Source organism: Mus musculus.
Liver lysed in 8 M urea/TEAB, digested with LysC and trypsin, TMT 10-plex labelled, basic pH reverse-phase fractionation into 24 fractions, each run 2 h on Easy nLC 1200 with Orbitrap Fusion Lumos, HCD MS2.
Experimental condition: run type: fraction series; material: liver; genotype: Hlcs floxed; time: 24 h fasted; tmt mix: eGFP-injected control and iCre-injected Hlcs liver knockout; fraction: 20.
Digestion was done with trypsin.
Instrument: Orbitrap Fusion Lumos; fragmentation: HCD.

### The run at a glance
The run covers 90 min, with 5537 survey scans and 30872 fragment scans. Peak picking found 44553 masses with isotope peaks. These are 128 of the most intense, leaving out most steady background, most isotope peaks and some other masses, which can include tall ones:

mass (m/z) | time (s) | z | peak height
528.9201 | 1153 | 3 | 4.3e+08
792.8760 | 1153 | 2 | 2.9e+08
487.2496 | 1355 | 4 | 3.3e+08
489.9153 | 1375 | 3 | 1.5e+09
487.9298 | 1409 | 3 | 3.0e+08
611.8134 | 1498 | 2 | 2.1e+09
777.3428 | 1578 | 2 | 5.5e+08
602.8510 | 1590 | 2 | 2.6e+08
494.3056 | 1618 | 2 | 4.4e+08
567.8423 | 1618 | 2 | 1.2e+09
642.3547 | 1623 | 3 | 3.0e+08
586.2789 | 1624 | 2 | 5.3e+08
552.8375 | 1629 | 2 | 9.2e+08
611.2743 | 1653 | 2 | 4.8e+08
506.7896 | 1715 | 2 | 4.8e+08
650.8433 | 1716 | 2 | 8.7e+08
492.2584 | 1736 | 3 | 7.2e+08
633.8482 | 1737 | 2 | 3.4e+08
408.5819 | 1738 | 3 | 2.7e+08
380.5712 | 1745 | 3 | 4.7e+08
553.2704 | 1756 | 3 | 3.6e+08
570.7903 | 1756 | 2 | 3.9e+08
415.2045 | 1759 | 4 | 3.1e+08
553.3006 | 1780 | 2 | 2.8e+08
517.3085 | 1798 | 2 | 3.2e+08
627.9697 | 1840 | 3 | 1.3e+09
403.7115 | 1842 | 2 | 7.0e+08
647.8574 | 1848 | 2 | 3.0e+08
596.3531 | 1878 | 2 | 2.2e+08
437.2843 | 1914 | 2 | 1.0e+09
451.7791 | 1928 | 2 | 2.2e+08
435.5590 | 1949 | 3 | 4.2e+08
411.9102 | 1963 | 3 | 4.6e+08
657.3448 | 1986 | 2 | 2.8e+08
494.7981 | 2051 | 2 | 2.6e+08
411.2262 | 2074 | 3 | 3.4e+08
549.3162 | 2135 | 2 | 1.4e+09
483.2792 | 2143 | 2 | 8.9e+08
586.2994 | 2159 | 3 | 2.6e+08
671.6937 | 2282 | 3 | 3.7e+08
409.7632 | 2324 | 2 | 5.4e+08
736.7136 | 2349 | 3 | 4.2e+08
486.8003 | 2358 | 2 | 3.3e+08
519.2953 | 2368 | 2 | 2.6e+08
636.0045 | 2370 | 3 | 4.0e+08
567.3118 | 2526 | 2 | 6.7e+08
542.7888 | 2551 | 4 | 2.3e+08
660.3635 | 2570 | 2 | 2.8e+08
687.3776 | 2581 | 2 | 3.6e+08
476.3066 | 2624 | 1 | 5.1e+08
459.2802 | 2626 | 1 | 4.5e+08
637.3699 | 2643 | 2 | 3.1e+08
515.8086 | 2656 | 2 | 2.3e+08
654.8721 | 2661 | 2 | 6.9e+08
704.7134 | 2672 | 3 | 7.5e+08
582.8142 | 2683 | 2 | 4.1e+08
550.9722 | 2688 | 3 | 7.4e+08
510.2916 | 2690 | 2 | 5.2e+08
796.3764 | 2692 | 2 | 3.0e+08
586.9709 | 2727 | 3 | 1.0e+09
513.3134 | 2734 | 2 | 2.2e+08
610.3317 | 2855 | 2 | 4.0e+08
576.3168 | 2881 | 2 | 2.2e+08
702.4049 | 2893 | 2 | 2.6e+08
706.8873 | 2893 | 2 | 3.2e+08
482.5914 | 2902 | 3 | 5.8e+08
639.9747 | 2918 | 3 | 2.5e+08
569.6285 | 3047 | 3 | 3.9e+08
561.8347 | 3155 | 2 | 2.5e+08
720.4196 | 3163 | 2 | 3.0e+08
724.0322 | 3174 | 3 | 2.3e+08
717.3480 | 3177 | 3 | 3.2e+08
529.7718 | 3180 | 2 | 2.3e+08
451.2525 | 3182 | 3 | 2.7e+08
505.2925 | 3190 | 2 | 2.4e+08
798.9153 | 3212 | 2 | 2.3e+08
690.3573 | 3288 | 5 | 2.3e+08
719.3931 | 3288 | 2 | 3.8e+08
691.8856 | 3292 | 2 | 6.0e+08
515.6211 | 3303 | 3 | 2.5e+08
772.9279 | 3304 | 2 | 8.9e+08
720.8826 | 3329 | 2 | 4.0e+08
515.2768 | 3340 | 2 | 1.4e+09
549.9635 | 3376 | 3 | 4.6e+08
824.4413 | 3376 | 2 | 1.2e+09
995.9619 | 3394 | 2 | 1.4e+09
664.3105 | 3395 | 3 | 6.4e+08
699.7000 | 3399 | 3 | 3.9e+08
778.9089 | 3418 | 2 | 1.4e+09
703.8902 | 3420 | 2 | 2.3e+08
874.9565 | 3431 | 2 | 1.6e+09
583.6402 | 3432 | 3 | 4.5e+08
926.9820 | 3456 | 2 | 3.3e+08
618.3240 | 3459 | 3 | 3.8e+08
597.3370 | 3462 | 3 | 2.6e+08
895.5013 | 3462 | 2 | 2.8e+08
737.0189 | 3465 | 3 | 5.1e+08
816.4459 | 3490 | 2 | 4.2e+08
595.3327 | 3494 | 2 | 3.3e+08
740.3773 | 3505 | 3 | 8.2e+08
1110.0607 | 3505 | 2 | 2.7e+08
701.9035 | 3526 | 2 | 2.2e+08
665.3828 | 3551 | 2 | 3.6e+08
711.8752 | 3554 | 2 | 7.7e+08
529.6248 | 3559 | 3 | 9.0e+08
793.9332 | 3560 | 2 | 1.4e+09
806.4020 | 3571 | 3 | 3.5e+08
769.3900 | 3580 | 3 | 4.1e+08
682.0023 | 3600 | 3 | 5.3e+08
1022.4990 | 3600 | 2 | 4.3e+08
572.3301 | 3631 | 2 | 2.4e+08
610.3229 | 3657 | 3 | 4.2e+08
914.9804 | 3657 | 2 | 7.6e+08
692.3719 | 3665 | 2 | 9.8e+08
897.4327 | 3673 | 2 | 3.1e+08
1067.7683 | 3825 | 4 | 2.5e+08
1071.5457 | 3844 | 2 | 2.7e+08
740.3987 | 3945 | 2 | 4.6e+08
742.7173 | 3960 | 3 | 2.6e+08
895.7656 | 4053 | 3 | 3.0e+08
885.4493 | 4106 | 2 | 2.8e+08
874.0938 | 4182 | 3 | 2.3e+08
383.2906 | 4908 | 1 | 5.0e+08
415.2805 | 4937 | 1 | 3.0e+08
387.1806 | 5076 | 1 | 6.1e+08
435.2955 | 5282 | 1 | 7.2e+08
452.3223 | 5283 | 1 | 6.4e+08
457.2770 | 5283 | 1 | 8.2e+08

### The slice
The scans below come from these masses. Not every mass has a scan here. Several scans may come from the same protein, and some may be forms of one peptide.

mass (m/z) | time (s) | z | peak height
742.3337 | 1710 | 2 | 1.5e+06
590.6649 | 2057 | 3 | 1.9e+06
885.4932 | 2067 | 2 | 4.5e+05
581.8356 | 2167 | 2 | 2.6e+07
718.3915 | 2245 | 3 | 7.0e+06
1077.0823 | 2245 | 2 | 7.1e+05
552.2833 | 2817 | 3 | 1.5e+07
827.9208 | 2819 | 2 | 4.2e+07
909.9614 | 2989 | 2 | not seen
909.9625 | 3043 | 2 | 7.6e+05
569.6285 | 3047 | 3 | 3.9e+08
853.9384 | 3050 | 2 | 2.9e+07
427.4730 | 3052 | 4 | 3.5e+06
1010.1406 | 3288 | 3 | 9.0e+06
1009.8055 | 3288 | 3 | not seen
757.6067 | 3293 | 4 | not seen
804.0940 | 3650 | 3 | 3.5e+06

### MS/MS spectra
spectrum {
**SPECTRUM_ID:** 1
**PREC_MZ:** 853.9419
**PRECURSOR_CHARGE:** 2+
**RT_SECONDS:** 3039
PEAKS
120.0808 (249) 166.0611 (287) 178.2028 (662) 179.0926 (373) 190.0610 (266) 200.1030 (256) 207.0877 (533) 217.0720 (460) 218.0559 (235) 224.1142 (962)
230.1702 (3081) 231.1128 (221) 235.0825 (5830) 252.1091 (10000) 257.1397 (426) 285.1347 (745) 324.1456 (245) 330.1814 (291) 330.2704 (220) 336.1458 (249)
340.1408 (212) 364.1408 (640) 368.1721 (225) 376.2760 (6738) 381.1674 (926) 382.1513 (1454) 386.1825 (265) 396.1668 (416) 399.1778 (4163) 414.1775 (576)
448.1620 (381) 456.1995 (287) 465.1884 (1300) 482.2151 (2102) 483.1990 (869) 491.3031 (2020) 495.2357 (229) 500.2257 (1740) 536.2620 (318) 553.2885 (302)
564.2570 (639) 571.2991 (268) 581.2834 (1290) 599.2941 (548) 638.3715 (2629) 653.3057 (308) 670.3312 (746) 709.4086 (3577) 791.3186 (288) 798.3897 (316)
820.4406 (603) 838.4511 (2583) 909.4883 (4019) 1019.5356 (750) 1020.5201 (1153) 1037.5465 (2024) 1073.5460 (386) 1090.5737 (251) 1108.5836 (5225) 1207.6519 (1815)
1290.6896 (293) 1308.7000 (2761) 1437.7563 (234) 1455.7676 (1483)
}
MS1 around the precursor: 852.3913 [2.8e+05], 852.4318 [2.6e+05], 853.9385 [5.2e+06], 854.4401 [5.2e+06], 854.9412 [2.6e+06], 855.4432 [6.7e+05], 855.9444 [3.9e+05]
Assignments: {"252.1091": "b2", "376.2760": "y1", "235.0825": "b2-NH3", "1108.5836": "y8", "399.1778": "b3", "909.4883": "y6", "709.4086": "y4", "230.1702": "cleaved tag", "1308.7000": "y10", "638.3715": "y3", "838.4511": "y5", "482.2151": "b4-H2O", "1037.5465": "y7", "491.3031": "y2", "1207.6519": "y9", "500.2257": "b4", "1455.7676": "y11", "382.1513": "b3-NH3", "581.2834": "b5-H2O", "1020.5201": "y7-NH3", "224.1142": "a2", "381.1674": "b3-H2O", "483.1990": "b4-NH3", "1019.5356": "y7-H2O", "670.3312": "b6", "285.1347": "int HF", "820.4406": "y5-H2O", "599.2941": "b5", "257.1397": "int HF-CO", "798.3897": "b7", "653.3057": "b6-NH3", "1290.6896": "y10-H2O", "571.2991": "a5", "386.1825": "int HFT", "200.1030": "int AQ", "1090.5737": "y8-H2O", "120.0808": "imm. F", "1437.7563": "y11-H2O", "368.1721": "int HFT-H2O"}
Putative peptide: NHFTVAQAEAFDK(tmt), probability 99%

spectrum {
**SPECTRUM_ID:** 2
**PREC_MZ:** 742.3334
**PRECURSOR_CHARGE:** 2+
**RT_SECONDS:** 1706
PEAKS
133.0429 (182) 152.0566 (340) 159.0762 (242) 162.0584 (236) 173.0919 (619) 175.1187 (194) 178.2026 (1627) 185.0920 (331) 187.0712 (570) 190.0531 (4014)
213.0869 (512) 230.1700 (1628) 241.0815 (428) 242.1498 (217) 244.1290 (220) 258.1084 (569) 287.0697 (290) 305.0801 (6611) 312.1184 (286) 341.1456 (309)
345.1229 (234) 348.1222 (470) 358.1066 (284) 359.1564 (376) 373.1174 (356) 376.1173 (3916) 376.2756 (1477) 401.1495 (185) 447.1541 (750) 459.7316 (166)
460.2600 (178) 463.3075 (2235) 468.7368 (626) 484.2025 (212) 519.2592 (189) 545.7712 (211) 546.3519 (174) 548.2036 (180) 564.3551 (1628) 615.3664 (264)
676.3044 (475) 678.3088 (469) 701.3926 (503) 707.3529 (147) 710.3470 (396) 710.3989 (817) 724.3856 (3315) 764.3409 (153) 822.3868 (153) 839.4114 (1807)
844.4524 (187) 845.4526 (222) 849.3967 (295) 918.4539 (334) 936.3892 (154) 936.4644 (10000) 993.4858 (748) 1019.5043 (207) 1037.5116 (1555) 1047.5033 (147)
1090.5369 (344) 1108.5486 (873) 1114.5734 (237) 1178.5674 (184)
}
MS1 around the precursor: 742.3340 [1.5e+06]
Assignments: {"936.4644": "y6", "305.0801": "b2", "190.0531": "b1", "376.1173": "b3", "724.3856": "y4", "463.3075": "y2", "839.4114": "y5", "230.1700": "cleaved tag", "564.3551": "y3", "1037.5116": "y7", "376.2756": "y1", "1108.5486": "y8", "447.1541": "b4", "468.7368": "y6^2", "173.0919": "int AT", "187.0712": "int DA", "258.1084": "int DAA", "213.0869": "int PD", "348.1222": "a3", "241.0815": "b2-CH4SO", "359.1564": "int DAAT", "373.1174": "int PDC(cam)", "1090.5369": "y8-H2O", "918.4539": "y6-H2O", "185.0920": "int PD-CO", "287.0697": "b2-H2O", "312.1184": "b3-CH4SO", "358.1066": "b3-H2O", "159.0762": "int DA-CO", "162.0584": "a1", "244.1290": "int AAT", "484.2025": "b5-CH4SO", "545.7712": "y8-H2O^2", "1019.5043": "y7-H2O", "519.2592": "y7^2", "133.0429": "imm. C(cam)", "548.2036": "b5", "459.7316": "y6-H2O^2", "822.3868": "y5-NH3", "707.3529": "y4-NH3"}
Putative peptide: (ac)-M(ox)DAATPDC(cam)TSK(tmt), probability 99%

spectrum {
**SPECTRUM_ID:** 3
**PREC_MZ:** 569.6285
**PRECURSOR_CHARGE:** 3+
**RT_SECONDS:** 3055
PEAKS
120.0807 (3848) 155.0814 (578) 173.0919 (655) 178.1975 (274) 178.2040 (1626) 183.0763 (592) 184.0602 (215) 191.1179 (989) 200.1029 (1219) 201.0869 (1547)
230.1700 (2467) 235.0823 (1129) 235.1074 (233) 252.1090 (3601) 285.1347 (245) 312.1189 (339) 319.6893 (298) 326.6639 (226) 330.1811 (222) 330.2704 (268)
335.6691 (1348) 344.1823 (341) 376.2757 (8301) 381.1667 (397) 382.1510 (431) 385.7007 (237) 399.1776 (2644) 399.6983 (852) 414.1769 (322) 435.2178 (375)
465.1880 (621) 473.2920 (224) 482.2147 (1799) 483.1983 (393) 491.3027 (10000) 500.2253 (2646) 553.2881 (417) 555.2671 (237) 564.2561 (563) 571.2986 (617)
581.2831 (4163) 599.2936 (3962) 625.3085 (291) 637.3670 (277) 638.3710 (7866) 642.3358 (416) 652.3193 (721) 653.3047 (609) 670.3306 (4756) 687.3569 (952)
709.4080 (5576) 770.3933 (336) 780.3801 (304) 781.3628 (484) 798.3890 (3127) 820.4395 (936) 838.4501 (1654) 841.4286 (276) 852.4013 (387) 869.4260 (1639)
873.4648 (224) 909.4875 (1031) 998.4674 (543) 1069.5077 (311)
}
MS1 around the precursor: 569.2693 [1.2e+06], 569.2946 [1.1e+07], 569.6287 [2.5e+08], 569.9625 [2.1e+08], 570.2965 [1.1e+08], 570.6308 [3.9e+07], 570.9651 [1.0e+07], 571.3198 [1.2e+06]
The same neutral mass as scan 1, at another charge and at about the same time. The peaks in common include that scan's b6, b7, y1, y2, y3, y4, y5 and y6.
Assignments: {"491.3027": "y2", "376.2757": "y1", "638.3710": "y3", "709.4080": "y4", "670.3306": "b6", "581.2831": "b5-H2O", "599.2936": "b5", "120.0807": "imm. F", "252.1090": "b2", "798.3890": "b7", "500.2253": "b4", "399.1776": "b3", "230.1700": "cleaved tag", "482.2147": "b4-H2O", "838.4501": "y5", "869.4260": "b8", "201.0869": "int AE", "335.6691": "b6^2", "200.1029": "int AQ", "235.0823": "b2-NH3", "909.4875": "y6", "820.4395": "y5-H2O", "399.6983": "b7^2", "652.3193": "b6-H2O", "173.0919": "int AE-CO", "571.2986": "a5", "653.3047": "b6-NH3", "183.0763": "int AE-H2O", "998.4674": "b9", "781.3628": "b7-NH3", "382.1510": "b3-NH3", "642.3358": "a6", "381.1667": "b3-H2O", "483.1983": "b4-NH3", "852.4013": "b8-NH3", "435.2178": "b8^2", "770.3933": "a7", "1069.5077": "b10", "780.3801": "b7-H2O", "319.6893": "y3^2", "841.4286": "a8", "285.1347": "int HF", "326.6639": "b6-H2O^2", "473.2920": "y2-H2O"}
Putative peptide: NHFTVAQAEAFDK(tmt), probability 99%

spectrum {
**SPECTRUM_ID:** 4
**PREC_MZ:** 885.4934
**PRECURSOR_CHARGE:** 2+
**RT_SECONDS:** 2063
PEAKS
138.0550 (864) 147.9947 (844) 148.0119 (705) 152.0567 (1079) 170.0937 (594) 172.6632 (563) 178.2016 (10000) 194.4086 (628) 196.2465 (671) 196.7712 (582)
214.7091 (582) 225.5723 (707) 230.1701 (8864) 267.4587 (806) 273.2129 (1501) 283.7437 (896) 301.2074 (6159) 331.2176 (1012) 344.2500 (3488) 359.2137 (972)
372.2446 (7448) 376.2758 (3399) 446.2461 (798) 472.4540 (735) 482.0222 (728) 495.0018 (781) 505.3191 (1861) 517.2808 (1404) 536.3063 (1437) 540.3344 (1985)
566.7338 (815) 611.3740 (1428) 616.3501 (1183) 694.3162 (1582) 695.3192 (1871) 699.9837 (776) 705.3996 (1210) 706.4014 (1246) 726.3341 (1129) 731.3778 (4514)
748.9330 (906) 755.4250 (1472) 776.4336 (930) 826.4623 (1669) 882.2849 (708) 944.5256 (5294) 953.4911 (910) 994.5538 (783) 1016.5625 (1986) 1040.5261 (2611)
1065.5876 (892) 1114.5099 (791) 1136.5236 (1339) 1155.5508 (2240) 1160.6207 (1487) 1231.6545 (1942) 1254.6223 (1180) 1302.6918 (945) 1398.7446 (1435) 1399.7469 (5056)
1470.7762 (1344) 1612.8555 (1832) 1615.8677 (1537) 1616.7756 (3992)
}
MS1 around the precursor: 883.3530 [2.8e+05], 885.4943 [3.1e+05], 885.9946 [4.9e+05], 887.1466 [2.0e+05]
Assignments: {"230.1701": "cleaved tag", "372.2446": "b2", "301.2074": "b1", "944.5256": "y7", "344.2500": "a2", "376.2758": "y1", "540.3344": "b4", "505.3191": "y2", "826.4623": "b8", "273.2129": "a1", "755.4250": "b7", "1398.7446": "y13", "611.3740": "b5", "705.3996": "y4", "616.3501": "y3-H2O", "776.4336": "y5", "1065.5876": "b11", "994.5538": "b10"}
Putative peptide: (tmt)-AAPAAGSAPAAAEEK(tmt), probability 99%

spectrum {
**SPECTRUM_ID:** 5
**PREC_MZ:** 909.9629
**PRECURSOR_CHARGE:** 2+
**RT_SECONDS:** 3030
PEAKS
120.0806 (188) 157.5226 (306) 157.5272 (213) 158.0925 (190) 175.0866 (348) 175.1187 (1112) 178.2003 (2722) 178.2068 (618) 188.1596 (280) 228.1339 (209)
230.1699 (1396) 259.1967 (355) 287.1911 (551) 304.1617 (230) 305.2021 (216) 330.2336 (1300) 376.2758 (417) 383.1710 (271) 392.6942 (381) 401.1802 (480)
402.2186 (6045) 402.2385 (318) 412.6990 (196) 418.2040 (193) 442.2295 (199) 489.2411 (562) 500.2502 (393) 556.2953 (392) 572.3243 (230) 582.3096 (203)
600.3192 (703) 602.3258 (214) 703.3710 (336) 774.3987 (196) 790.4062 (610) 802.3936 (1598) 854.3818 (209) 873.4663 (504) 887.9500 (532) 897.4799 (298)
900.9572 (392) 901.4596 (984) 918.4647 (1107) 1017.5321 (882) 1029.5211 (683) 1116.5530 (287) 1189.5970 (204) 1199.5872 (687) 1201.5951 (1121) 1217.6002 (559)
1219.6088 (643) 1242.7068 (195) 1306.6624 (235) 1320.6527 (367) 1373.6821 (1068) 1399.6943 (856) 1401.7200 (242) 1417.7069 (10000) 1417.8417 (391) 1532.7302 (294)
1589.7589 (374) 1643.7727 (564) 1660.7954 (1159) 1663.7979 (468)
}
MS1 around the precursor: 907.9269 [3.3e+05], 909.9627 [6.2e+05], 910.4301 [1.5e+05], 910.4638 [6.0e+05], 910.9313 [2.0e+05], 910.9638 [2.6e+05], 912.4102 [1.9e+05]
Assignments: {"1417.7069": "y12", "402.2186": "b2", "802.3936": "b5", "230.1699": "cleaved tag", "1201.5951": "y10-H2O", "175.1187": "y1", "918.4647": "y8", "901.4596": "b6", "1017.5321": "y9", "1399.6943": "y12-H2O", "600.3192": "b4", "1199.5872": "b9-H2O", "1029.5211": "b7", "1219.6088": "y10", "790.4062": "y7", "489.2411": "y4", "1217.6002": "b9", "287.1911": "b1", "873.4663": "a6", "401.1802": "y3-NH3", "500.2502": "int PTW(ox)V", "900.9572": "parent-H2O^2", "1320.6527": "y11", "259.1967": "a1", "703.3710": "y6", "1532.7302": "y13", "1116.5530": "b8", "1401.7200": "b11", "572.3243": "a4", "304.1617": "y2", "602.3258": "y5", "228.1339": "int VQ", "1189.5970": "a9", "582.3096": "b4-H2O", "774.3987": "a5", "418.2040": "y3", "158.0925": "y1-NH3"}
Putative peptide: (tmt)-GDPTW(ox)VQSTIANER, probability 90%

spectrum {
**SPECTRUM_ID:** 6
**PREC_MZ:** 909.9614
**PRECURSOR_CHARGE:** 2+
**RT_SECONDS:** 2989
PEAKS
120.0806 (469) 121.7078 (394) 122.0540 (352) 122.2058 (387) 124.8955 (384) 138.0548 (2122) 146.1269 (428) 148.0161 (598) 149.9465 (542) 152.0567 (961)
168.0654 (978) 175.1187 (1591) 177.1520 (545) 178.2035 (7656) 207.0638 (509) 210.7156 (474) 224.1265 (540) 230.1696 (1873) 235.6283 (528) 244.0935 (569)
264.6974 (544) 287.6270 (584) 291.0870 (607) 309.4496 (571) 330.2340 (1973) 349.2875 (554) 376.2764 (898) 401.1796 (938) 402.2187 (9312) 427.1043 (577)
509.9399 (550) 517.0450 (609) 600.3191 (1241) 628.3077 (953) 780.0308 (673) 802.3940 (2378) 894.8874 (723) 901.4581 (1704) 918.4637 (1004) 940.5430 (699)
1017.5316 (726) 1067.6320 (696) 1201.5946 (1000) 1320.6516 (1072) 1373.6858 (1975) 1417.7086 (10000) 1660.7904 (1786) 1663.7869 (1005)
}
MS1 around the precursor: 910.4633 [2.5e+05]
Assignments: {"1417.7086": "y12", "402.2187": "b2", "802.3940": "b5", "230.1696": "cleaved tag", "901.4581": "b6", "175.1187": "y1", "600.3191": "b4", "1320.6516": "y11", "918.4637": "y8", "1201.5946": "y10-H2O", "628.3077": "int PTW(ox)VQ", "401.1796": "y3-NH3", "1017.5316": "y9", "244.0935": "int NE"}
Putative peptide: (tmt)-GDPTW(ox)VQSTIANER, probability 40%; or something unlisted, probability 60%

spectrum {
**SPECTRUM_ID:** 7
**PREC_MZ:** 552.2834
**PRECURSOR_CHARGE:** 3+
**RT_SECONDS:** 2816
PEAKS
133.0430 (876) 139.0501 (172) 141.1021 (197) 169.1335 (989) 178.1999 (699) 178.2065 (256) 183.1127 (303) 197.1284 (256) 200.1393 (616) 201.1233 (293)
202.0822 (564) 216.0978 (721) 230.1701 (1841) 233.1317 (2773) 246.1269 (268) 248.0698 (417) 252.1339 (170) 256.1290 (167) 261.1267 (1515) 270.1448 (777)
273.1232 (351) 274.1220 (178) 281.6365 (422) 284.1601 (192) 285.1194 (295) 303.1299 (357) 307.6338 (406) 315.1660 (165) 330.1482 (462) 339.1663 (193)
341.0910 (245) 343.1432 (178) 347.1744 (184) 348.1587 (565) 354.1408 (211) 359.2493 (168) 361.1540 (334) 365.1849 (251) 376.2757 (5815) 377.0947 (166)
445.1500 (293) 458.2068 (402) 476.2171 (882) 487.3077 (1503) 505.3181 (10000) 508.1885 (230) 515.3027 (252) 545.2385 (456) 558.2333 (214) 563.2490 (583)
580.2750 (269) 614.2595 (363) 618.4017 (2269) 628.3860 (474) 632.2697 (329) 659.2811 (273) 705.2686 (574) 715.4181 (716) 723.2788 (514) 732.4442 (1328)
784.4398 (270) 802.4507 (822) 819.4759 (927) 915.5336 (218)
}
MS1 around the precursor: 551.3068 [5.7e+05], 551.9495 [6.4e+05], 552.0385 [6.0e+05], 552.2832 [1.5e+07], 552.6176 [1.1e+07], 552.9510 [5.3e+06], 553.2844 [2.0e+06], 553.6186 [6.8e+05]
Assignments: {"505.3181": "y2", "376.2757": "y1", "233.1317": "a2", "618.4017": "y3", "230.1701": "cleaved tag", "261.1267": "b2", "487.3077": "y2-H2O", "732.4442": "y4", "819.4759": "y5", "476.2171": "b4", "133.0430": "imm. C(cam)", "802.4507": "y5-NH3", "216.0978": "int SQ", "715.4181": "y4-NH3", "563.2490": "b5", "705.2686": "b6-H2O", "348.1587": "b3", "202.0822": "int SN", "723.2788": "b6", "330.1482": "b3-H2O", "545.2385": "b5-H2O", "248.0698": "int SC(cam)", "458.2068": "b4-H2O", "303.1299": "int SQS", "361.1540": "int SC(cam)L", "183.1127": "int IS-H2O", "285.1194": "int SQS-H2O", "201.1233": "int IS", "659.2811": "b6-CH4SO", "246.1269": "int C(cam)L-CO", "197.1284": "b2-CH4SO", "915.5336": "y6-NH3", "284.1601": "b3-CH4SO", "274.1220": "int C(cam)L", "343.1432": "int SC(cam)L-H2O", "359.2493": "y1-NH3", "315.1660": "int LSN"}
Putative peptide: M(ox)ISQSC(cam)LSNIEK(tmt), probability 99%

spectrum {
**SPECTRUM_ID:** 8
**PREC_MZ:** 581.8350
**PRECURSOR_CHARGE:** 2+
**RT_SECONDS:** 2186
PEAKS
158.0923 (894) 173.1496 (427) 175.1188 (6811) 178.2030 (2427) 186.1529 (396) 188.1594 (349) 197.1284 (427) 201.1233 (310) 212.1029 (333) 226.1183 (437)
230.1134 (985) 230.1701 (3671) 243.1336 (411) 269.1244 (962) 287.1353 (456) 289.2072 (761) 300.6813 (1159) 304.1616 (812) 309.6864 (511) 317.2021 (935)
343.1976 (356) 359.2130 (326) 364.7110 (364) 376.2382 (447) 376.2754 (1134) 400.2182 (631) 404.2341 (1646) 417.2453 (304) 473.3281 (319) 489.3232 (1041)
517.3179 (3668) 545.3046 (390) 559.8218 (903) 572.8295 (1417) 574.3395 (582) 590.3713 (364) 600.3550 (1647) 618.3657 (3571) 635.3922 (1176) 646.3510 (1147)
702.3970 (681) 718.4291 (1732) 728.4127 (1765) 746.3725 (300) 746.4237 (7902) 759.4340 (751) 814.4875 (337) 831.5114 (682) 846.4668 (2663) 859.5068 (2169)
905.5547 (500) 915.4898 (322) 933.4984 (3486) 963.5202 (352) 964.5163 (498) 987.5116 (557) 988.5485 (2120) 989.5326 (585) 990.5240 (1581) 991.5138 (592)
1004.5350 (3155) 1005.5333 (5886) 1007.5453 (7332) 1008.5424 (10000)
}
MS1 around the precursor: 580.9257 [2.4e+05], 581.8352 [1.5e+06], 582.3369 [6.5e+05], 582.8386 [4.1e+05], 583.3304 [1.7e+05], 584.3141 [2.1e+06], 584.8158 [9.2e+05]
Assignments: {"746.4237": "b5", "175.1188": "y1", "230.1701": "cleaved tag", "517.3179": "b3", "618.3657": "b4", "846.4668": "y7", "859.5068": "b6", "988.5485": "b7", "728.4127": "b5-H2O", "718.4291": "a5", "600.3550": "b4-H2O", "404.2341": "b2", "572.8295": "parent-H2O^2", "646.3510": "y5", "489.3232": "a3", "230.1134": "int TQ", "317.2021": "b1", "158.0923": "y1-NH3", "304.1616": "y2", "289.2072": "a1", "759.4340": "y6", "831.5114": "a6", "400.2182": "y3-NH3", "287.1353": "y2-NH3", "376.2382": "a2", "243.1336": "int IE", "545.3046": "y4", "590.3713": "a4", "343.1976": "int ITQ", "212.1029": "int TQ-H2O", "201.1233": "int SI", "417.2453": "y3"}
Putative peptide: (tmt)-SSITQIER, probability 99%

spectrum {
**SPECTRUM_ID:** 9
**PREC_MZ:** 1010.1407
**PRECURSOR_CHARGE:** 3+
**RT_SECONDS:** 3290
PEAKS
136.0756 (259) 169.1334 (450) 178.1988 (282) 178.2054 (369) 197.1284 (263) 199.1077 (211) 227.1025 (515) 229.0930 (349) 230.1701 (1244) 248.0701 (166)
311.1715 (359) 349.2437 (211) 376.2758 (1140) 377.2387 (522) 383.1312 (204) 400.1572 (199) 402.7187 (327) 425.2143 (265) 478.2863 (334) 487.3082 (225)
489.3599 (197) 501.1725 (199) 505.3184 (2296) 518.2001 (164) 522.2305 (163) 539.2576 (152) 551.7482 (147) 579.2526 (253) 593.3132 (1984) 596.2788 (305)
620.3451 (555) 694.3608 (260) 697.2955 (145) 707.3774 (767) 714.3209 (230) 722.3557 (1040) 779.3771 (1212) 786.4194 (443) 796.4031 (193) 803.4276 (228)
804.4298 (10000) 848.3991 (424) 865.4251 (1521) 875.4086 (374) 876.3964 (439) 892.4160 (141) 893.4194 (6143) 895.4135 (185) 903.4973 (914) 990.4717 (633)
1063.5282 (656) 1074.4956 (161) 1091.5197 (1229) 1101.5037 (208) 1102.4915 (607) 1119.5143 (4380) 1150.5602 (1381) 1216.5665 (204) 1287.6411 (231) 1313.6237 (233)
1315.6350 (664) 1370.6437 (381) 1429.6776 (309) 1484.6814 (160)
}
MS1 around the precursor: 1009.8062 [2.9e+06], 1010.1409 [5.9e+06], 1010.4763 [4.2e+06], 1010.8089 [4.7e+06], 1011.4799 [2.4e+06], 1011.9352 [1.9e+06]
Assignments: {"804.4298": "y5", "893.4194": "b6", "1119.5143": "b8", "505.3184": "y2", "593.3132": "b3", "865.4251": "a6", "1150.5602": "y8", "230.1701": "cleaved tag", "1091.5197": "a8", "779.3771": "b5", "376.2758": "y1", "722.3557": "b4", "903.4973": "y6", "707.3774": "y4", "1315.6350": "b10", "1063.5282": "y7", "990.4717": "b7", "1102.4915": "b8-NH3", "620.3451": "y3", "377.2387": "b1", "227.1025": "int PE", "169.1334": "int PV-CO", "786.4194": "y5-H2O", "876.3964": "b6-NH3", "1370.6437": "y10", "875.4086": "b6-H2O", "311.1715": "int PVN", "229.0930": "int NN", "478.2863": "b2", "402.7187": "y5^2", "1429.6776": "b11", "596.2788": "int PVNNNG", "425.2143": "int PVNN", "197.1284": "int PV", "694.3608": "a4", "136.0756": "imm. Y", "1313.6237": "y9", "1287.6411": "a10", "487.3082": "y2-H2O", "349.2437": "a1", "199.1077": "int PE-CO", "1101.5037": "b8-H2O", "1216.5665": "b9", "400.1572": "int NNNG", "248.0701": "int SC(cam)", "1484.6814": "y11", "539.2576": "int PVNNN"}
Putative peptide: (tmt)-FTDEGNPEPVNNNGYSC(cam)VPSDEK(tmt) with an M+1 precursor, probability 99%

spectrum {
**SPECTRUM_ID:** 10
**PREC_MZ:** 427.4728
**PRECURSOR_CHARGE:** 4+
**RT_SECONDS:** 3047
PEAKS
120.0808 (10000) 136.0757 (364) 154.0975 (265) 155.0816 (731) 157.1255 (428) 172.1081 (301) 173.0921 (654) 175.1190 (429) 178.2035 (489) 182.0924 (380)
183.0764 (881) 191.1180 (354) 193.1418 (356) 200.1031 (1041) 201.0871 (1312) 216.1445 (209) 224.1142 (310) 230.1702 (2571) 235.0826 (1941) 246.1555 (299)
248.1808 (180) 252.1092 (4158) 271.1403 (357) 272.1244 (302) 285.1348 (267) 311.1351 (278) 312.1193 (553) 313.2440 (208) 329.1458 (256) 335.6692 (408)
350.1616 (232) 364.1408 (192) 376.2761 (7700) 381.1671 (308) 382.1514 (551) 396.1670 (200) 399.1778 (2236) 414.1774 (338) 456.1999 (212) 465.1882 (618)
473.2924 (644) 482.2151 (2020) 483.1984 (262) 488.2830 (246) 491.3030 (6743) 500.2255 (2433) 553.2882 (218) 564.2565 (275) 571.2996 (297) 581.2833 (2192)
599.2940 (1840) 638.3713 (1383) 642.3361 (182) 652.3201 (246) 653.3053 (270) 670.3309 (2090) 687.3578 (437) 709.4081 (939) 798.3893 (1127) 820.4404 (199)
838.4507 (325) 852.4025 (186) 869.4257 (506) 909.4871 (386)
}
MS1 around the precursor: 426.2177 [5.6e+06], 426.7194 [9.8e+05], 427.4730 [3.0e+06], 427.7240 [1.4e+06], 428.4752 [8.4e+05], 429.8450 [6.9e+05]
The same neutral mass as scan 3, at another charge and at about the same time. Shared peaks include that scan's b7, b8, y1, y2, y3, y4, y5 and y6.
Assignments: {"120.0808": "imm. F", "376.2761": "y1", "491.3030": "y2", "252.1092": "b2", "230.1702": "cleaved tag", "500.2255": "b4", "399.1778": "b3", "581.2833": "b5-H2O", "670.3309": "b6", "482.2151": "b4-H2O", "235.0826": "b2-NH3", "599.2940": "b5", "638.3713": "y3", "201.0871": "int AE", "798.3893": "b7", "200.1031": "int AQ", "709.4081": "y4", "183.0764": "int AE-H2O", "173.0921": "int AE-CO", "473.2924": "y2-H2O", "382.1514": "b3-NH3", "869.4257": "b8", "335.6692": "b6^2", "909.4871": "y6", "271.1403": "int AQA", "838.4507": "y5", "224.1142": "a2", "381.1671": "b3-H2O", "272.1244": "int AEA", "172.1081": "int AQ-CO", "246.1555": "y2^2", "571.2996": "a5", "311.1351": "int QAE-H2O", "653.3053": "b6-NH3", "285.1348": "int HF", "483.1984": "b4-NH3", "329.1458": "int QAE", "652.3201": "b6-H2O", "820.4404": "y5-H2O", "852.4025": "b8-NH3", "642.3361": "a6"}
Putative peptide: NHFTVAQAEAFDK(tmt), probability 99%

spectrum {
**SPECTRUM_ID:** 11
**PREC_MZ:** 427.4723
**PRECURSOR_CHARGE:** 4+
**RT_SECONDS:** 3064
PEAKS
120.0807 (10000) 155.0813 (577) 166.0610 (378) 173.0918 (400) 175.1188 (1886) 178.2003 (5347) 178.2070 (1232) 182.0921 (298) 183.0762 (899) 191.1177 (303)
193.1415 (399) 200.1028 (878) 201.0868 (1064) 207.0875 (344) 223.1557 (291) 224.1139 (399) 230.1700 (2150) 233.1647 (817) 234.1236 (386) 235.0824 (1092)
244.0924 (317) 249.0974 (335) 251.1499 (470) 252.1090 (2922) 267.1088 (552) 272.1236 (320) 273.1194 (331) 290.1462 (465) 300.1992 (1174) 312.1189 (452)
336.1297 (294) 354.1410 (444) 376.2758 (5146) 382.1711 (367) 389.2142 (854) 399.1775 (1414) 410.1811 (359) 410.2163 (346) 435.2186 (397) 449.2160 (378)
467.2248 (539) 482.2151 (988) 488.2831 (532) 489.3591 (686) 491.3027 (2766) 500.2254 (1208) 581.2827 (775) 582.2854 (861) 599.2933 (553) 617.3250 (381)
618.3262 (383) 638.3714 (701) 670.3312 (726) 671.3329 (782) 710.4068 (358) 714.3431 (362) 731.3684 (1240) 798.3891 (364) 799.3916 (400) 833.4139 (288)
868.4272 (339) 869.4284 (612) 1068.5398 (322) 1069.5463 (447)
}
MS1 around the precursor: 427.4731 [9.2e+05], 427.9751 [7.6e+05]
Same precursor as scan 10 and at about the same time. Shared peaks include that scan's b4, b5, b6, b7, b8, y1, y2 and y3.
Assignments: {"120.0807": "imm. F", "376.2758": "y1", "252.1090": "b2", "491.3027": "y2", "230.1700": "cleaved tag", "399.1775": "b3", "500.2254": "b4", "235.0824": "b2-NH3", "201.0868": "int AE", "482.2151": "b4-H2O", "183.0762": "int AE-H2O", "200.1028": "int AQ", "581.2827": "b5-H2O", "670.3312": "b6", "638.3714": "y3", "869.4284": "b8", "599.2933": "b5", "173.0918": "int AE-CO", "224.1139": "a2", "435.2186": "b8^2", "798.3891": "b7", "272.1236": "int AEA"}
Putative peptide: NHFTVAQAEAFDK(tmt), probability 99%

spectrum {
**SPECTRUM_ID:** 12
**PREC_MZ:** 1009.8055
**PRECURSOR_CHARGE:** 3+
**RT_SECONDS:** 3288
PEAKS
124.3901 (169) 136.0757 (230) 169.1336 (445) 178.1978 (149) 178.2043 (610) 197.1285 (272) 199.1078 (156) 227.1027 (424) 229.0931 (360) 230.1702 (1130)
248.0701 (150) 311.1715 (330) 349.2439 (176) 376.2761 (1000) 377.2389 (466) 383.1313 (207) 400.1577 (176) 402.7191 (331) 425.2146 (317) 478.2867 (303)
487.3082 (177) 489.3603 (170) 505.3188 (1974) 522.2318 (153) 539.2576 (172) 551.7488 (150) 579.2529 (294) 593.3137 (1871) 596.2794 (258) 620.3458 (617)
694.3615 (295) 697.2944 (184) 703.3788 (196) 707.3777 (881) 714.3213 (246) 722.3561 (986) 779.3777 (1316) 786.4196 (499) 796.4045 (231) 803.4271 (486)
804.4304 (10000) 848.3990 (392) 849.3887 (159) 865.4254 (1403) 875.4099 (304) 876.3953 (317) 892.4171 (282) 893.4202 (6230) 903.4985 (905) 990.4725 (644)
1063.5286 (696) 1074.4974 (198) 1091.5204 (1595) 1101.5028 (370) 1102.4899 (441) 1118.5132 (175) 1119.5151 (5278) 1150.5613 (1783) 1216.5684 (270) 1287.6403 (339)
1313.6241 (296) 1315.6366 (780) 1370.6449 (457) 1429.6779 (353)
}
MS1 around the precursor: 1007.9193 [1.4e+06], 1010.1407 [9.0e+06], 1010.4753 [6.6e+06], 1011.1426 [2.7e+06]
Assignments: {"804.4304": "y5", "893.4202": "b6", "1119.5151": "b8", "505.3188": "y2", "593.3137": "b3", "1150.5613": "y8", "1091.5204": "a8", "865.4254": "a6", "779.3777": "b5", "230.1702": "cleaved tag", "376.2761": "y1", "722.3561": "b4", "903.4985": "y6", "707.3777": "y4", "1315.6366": "b10", "1063.5286": "y7", "990.4725": "b7", "620.3458": "y3", "786.4196": "y5-H2O", "377.2389": "b1", "1370.6449": "y10", "169.1336": "int PV-CO", "1102.4899": "b8-NH3", "227.1027": "int PE", "1101.5028": "b8-H2O", "229.0931": "int NN", "1429.6779": "b11", "1287.6403": "a10", "402.7191": "y5^2", "311.1715": "int PVN", "876.3953": "b6-NH3", "425.2146": "int PVNN", "875.4099": "b6-H2O", "478.2867": "b2", "1313.6241": "y9", "694.3615": "a4", "197.1285": "int PV", "1216.5684": "b9", "596.2794": "int PVNNNG", "136.0757": "imm. Y", "487.3082": "y2-H2O", "349.2439": "a1", "400.1577": "int NNNG", "539.2576": "int PVNNN", "199.1078": "int PE-CO", "248.0701": "int SC(cam)"}
Putative peptide: (tmt)-FTDEGNPEPVNNNGYSC(cam)VPSDEK(tmt), probability 99%

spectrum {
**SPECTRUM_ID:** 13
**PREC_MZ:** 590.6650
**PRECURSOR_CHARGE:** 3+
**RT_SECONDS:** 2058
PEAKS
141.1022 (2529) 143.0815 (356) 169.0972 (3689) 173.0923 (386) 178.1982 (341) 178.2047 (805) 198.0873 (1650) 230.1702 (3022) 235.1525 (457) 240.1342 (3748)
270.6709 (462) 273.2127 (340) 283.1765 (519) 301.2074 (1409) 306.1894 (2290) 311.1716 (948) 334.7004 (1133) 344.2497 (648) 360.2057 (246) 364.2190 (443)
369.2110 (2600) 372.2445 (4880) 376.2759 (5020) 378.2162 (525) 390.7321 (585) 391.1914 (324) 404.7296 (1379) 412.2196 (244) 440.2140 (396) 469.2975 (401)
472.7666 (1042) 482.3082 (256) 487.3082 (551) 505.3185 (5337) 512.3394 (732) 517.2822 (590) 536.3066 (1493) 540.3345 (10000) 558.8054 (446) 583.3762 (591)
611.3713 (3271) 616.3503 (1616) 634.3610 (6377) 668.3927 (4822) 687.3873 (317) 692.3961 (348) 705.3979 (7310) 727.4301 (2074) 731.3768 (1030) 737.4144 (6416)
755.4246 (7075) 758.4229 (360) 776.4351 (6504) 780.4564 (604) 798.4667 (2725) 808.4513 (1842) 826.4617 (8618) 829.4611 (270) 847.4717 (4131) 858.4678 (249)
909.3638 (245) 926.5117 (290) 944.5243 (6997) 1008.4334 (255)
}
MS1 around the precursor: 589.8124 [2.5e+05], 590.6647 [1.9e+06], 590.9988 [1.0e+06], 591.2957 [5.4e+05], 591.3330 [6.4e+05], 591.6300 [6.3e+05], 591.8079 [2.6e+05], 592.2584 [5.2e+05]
Same neutral mass as scan 4, at another charge and at about the same time. Recurring here: scan 4's b5, b7, b8, y1, y2, y4, y5 and y7.
Assignments: {"540.3345": "b4", "826.4617": "b8", "705.3979": "y4", "755.4246": "b7", "944.5243": "y7", "776.4351": "y5", "737.4144": "b7-H2O", "634.3610": "y3", "505.3185": "y2", "376.2759": "y1", "372.2445": "b2", "668.3927": "b6", "847.4717": "y6", "240.1342": "int APA", "169.0972": "int AP", "611.3713": "b5", "230.1702": "cleaved tag", "798.4667": "a8", "141.1022": "int AP-CO", "727.4301": "a7", "808.4513": "b8-H2O", "616.3503": "y3-H2O", "301.2074": "b1", "472.7666": "y7^2", "311.1716": "int APAA", "512.3394": "a4", "344.2497": "a2", "583.3762": "a5", "487.3082": "y2-H2O", "469.2975": "b3", "440.2140": "int PAAAE", "758.4229": "y5-H2O", "143.0815": "int AA", "273.2127": "a1", "687.3873": "y4-H2O", "926.5117": "y7-H2O", "829.4611": "y6-H2O"}
Putative peptide: (tmt)-AAPAAGSAPAAAEEK(tmt), probability 99%

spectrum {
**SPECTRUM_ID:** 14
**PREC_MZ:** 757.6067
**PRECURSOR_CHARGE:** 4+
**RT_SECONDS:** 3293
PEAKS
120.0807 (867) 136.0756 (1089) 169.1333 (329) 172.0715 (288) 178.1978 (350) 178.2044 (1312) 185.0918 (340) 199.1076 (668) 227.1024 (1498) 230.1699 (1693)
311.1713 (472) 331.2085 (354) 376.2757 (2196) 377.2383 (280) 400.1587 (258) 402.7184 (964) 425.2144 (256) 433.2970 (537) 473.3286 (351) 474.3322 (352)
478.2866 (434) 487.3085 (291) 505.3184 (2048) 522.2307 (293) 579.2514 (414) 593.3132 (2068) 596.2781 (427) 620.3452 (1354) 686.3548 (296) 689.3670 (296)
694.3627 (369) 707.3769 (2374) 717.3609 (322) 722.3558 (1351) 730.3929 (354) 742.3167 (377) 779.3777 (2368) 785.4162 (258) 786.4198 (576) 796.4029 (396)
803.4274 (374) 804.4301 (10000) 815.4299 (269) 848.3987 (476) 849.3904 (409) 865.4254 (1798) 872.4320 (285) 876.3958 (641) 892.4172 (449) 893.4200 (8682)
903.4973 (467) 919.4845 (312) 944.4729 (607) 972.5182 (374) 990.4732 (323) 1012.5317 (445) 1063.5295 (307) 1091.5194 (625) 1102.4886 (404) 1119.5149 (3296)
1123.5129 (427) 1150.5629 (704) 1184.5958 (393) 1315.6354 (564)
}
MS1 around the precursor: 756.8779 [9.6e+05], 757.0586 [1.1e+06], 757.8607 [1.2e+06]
The same neutral mass as scan 12, in a different charge state and at about the same time. The peaks in common include that scan's y2, y3, y4, y5, y5^2, y6, y7 and y8.
Assignments: {"804.4301": "y5", "893.4200": "b6", "1119.5149": "b8", "707.3769": "y4", "779.3777": "b5", "376.2757": "y1", "593.3132": "b3", "505.3184": "y2", "865.4254": "a6", "230.1699": "cleaved tag", "227.1024": "int PE", "620.3452": "y3", "722.3558": "b4", "136.0756": "imm. Y", "402.7184": "y5^2", "120.0807": "imm. F", "1150.5629": "y8", "199.1076": "int PE-CO", "876.3958": "b6-NH3", "1091.5194": "a8", "786.4198": "y5-H2O", "1315.6354": "b10", "311.1713": "int PVN", "903.4973": "y6", "478.2866": "b2", "596.2781": "int PVNNNG", "1102.4886": "b8-NH3", "694.3627": "a4", "185.0918": "int PS", "990.4732": "b7", "1063.5295": "y7", "689.3670": "y4-H2O", "487.3085": "y2-H2O", "172.0715": "int GN", "377.2383": "b1", "400.1587": "int NNNG", "425.2144": "int PVNN"}
Putative peptide: (tmt)-FTDEGNPEPVNNNGYSC(cam)VPSDEK(tmt), probability 99%

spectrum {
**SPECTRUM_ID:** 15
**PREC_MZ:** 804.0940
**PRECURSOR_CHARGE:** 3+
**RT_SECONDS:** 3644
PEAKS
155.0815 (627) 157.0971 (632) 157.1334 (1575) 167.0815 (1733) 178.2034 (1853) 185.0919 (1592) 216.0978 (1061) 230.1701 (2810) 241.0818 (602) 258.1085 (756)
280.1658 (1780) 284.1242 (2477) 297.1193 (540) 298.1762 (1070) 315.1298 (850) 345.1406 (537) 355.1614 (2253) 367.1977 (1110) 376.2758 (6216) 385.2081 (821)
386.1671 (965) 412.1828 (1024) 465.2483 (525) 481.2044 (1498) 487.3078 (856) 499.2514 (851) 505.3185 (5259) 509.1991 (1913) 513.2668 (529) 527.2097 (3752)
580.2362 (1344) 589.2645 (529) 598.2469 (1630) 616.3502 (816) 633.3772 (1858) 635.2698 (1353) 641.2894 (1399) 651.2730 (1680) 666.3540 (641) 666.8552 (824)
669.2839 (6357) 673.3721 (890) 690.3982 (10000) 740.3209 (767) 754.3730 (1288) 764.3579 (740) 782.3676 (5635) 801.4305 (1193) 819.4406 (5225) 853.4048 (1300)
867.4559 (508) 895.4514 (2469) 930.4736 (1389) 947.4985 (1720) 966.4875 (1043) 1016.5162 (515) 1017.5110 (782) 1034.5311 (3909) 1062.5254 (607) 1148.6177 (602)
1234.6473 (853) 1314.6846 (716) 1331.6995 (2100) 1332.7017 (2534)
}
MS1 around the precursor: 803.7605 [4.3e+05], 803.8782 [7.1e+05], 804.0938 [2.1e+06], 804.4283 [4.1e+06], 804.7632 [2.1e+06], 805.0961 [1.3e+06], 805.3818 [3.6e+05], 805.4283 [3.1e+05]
Assignments: {"690.3982": "y4", "376.2758": "y1", "782.3676": "b9", "505.3185": "y2", "819.4406": "y5", "1034.5311": "y7", "527.2097": "int PGEAGD", "230.1701": "cleaved tag", "1332.7017": "y10 13C", "284.1242": "int PGE", "355.1614": "int PGEA", "1331.6995": "y10", "633.3772": "y3", "280.1658": "int LPS-H2O", "167.0815": "int PS-H2O", "947.4985": "y6", "185.0919": "int PS", "157.1334": "a2", "930.4736": "y6-NH3", "853.4048": "b10", "754.3730": "a9", "801.4305": "y5-H2O", "298.1762": "int LPS", "216.0978": "int SQ", "966.4875": "b11", "412.1828": "int PGEAG", "673.3721": "y4-NH3", "487.3078": "y2-H2O", "1234.6473": "y9", "315.1298": "int QEG", "666.8552": "y10^2 13C", "385.2081": "int PSLS", "616.3502": "y3-NH3", "1017.5110": "y7-NH3", "258.1085": "int QE", "764.3579": "b9-H2O", "1314.6846": "y10-NH3", "666.3540": "y10^2", "157.0971": "int PS-CO", "155.0815": "int PG", "297.1193": "int QEG-H2O", "345.1406": "int SQE", "513.2668": "int PSLSQ", "465.2483": "y6-H2O^2", "1016.5162": "y7-H2O"}
Putative peptide: AIPGEAGDAAILPSLSQEGQEK(tmt), probability 99%

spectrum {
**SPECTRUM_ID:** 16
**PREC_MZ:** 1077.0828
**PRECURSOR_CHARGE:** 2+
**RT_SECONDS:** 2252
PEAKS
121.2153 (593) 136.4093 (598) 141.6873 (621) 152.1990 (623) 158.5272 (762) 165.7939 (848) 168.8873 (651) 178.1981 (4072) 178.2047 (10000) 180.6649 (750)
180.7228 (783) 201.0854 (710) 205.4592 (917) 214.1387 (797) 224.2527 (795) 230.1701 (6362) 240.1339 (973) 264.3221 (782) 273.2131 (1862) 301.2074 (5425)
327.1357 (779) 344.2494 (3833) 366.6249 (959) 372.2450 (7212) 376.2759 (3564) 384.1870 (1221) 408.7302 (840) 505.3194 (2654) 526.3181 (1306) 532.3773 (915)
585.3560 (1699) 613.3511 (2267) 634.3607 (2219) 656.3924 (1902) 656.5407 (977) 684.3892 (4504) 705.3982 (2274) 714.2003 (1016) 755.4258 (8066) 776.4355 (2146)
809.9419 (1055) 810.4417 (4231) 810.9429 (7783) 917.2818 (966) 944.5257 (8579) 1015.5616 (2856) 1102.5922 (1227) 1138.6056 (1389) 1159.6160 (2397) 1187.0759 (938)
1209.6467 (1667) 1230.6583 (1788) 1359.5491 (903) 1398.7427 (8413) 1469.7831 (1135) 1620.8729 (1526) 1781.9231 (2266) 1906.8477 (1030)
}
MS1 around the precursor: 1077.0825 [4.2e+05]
Relative to scan 13, the neutral mass is about 383.18 Da heavier. Recurring here: scan 13's b1, b2, y1, y2, y3, y4, y5 and y7. Moved by the same mass: that scan's b7 to 1138.6056 (b12 here), b8 to 1209.6467 (b13 here), y6 to 1230.6583 (y11 here).
Assignments: {"944.5257": "y7", "1398.7427": "y13", "755.4258": "b7", "372.2450": "b2", "230.1701": "cleaved tag", "301.2074": "b1", "684.3892": "b6", "344.2494": "a2", "376.2759": "y1", "1015.5616": "y8", "505.3194": "y2", "1159.6160": "y10", "705.3982": "y4", "613.3511": "b5", "1781.9231": "y18", "634.3607": "y3", "776.4355": "y5", "656.3924": "a6", "273.2131": "a1", "1230.6583": "y11", "585.3560": "a5", "1209.6467": "b13", "1138.6056": "b12", "526.3181": "b4", "1102.5922": "y9", "384.1870": "int PGSAA", "1469.7831": "y14", "240.1339": "int AAP", "201.0854": "int AE"}
Putative peptide: (tmt)-AAPGSAAPAAGSAPAAAEEK(tmt), probability 99%

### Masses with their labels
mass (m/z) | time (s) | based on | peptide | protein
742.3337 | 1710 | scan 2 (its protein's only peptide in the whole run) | (ac)-M(ox)DAATPDC(cam)TSK(tmt) | Ibtk (rests on one peptide)
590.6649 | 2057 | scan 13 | (tmt)-AAPAAGSAPAAAEEK(tmt) | Rplp2
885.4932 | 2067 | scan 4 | (tmt)-AAPAAGSAPAAAEEK(tmt) | Rplp2
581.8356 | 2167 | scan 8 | (tmt)-SSITQIER | Slco1b2
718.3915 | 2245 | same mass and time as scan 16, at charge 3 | (tmt)-AAPGSAAPAAGSAPAAAEEK(tmt) | Rplp2
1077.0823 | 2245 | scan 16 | (tmt)-AAPGSAAPAAGSAPAAAEEK(tmt) | Rplp2
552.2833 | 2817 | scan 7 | M(ox)ISQSC(cam)LSNIEK(tmt) | Sult2a8
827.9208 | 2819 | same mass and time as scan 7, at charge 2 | M(ox)ISQSC(cam)LSNIEK(tmt) | Sult2a8
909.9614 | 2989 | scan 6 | (tmt)-GDPTW(ox)VQSTIANER (only a guess) | Sult2a8, if the peptide is right
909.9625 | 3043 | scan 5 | (tmt)-GDPTW(ox)VQSTIANER | Sult2a8
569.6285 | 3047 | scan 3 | NHFTVAQAEAFDK(tmt) | Sult2a8 (or a close relative)
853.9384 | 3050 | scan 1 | NHFTVAQAEAFDK(tmt) | Sult2a8 (or a close relative)
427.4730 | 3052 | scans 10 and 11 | NHFTVAQAEAFDK(tmt) | Sult2a8 (or a close relative)
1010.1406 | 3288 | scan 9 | (tmt)-FTDEGNPEPVNNNGYSC(cam)VPSDEK(tmt) with an M+1 precursor | Slco1b2
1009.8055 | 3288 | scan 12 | (tmt)-FTDEGNPEPVNNNGYSC(cam)VPSDEK(tmt) | Slco1b2
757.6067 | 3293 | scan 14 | (tmt)-FTDEGNPEPVNNNGYSC(cam)VPSDEK(tmt) | Slco1b2
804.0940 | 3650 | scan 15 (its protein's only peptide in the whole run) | AIPGEAGDAAILPSLSQEGQEK(tmt) | Rmdn3 (rests on one peptide)

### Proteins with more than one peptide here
- Scans 1, 3, 5, 7, 10 and 11: 3 peptides of Sulfotransferase 2A8 (Sult2a8, Q8BGL3). These scans cover residues 61-74, 227-238 and 253-265 of its 282 residues. 1 of the peptides could also come from a close relative. Scan 6 may belong here too.
- Scans 4, 13 and 16: 2 peptides of Large ribosomal subunit protein P2 (Rplp2, P99027). These scans cover residues 75-94 of its 115 residues.
- Scans 8, 9, 12 and 14: 2 peptides of Solute carrier organic anion transporter family member 1B2 (Slco1b2, Q9JJL3). These scans cover residues 48-55 and 661-683 of its 689 residues.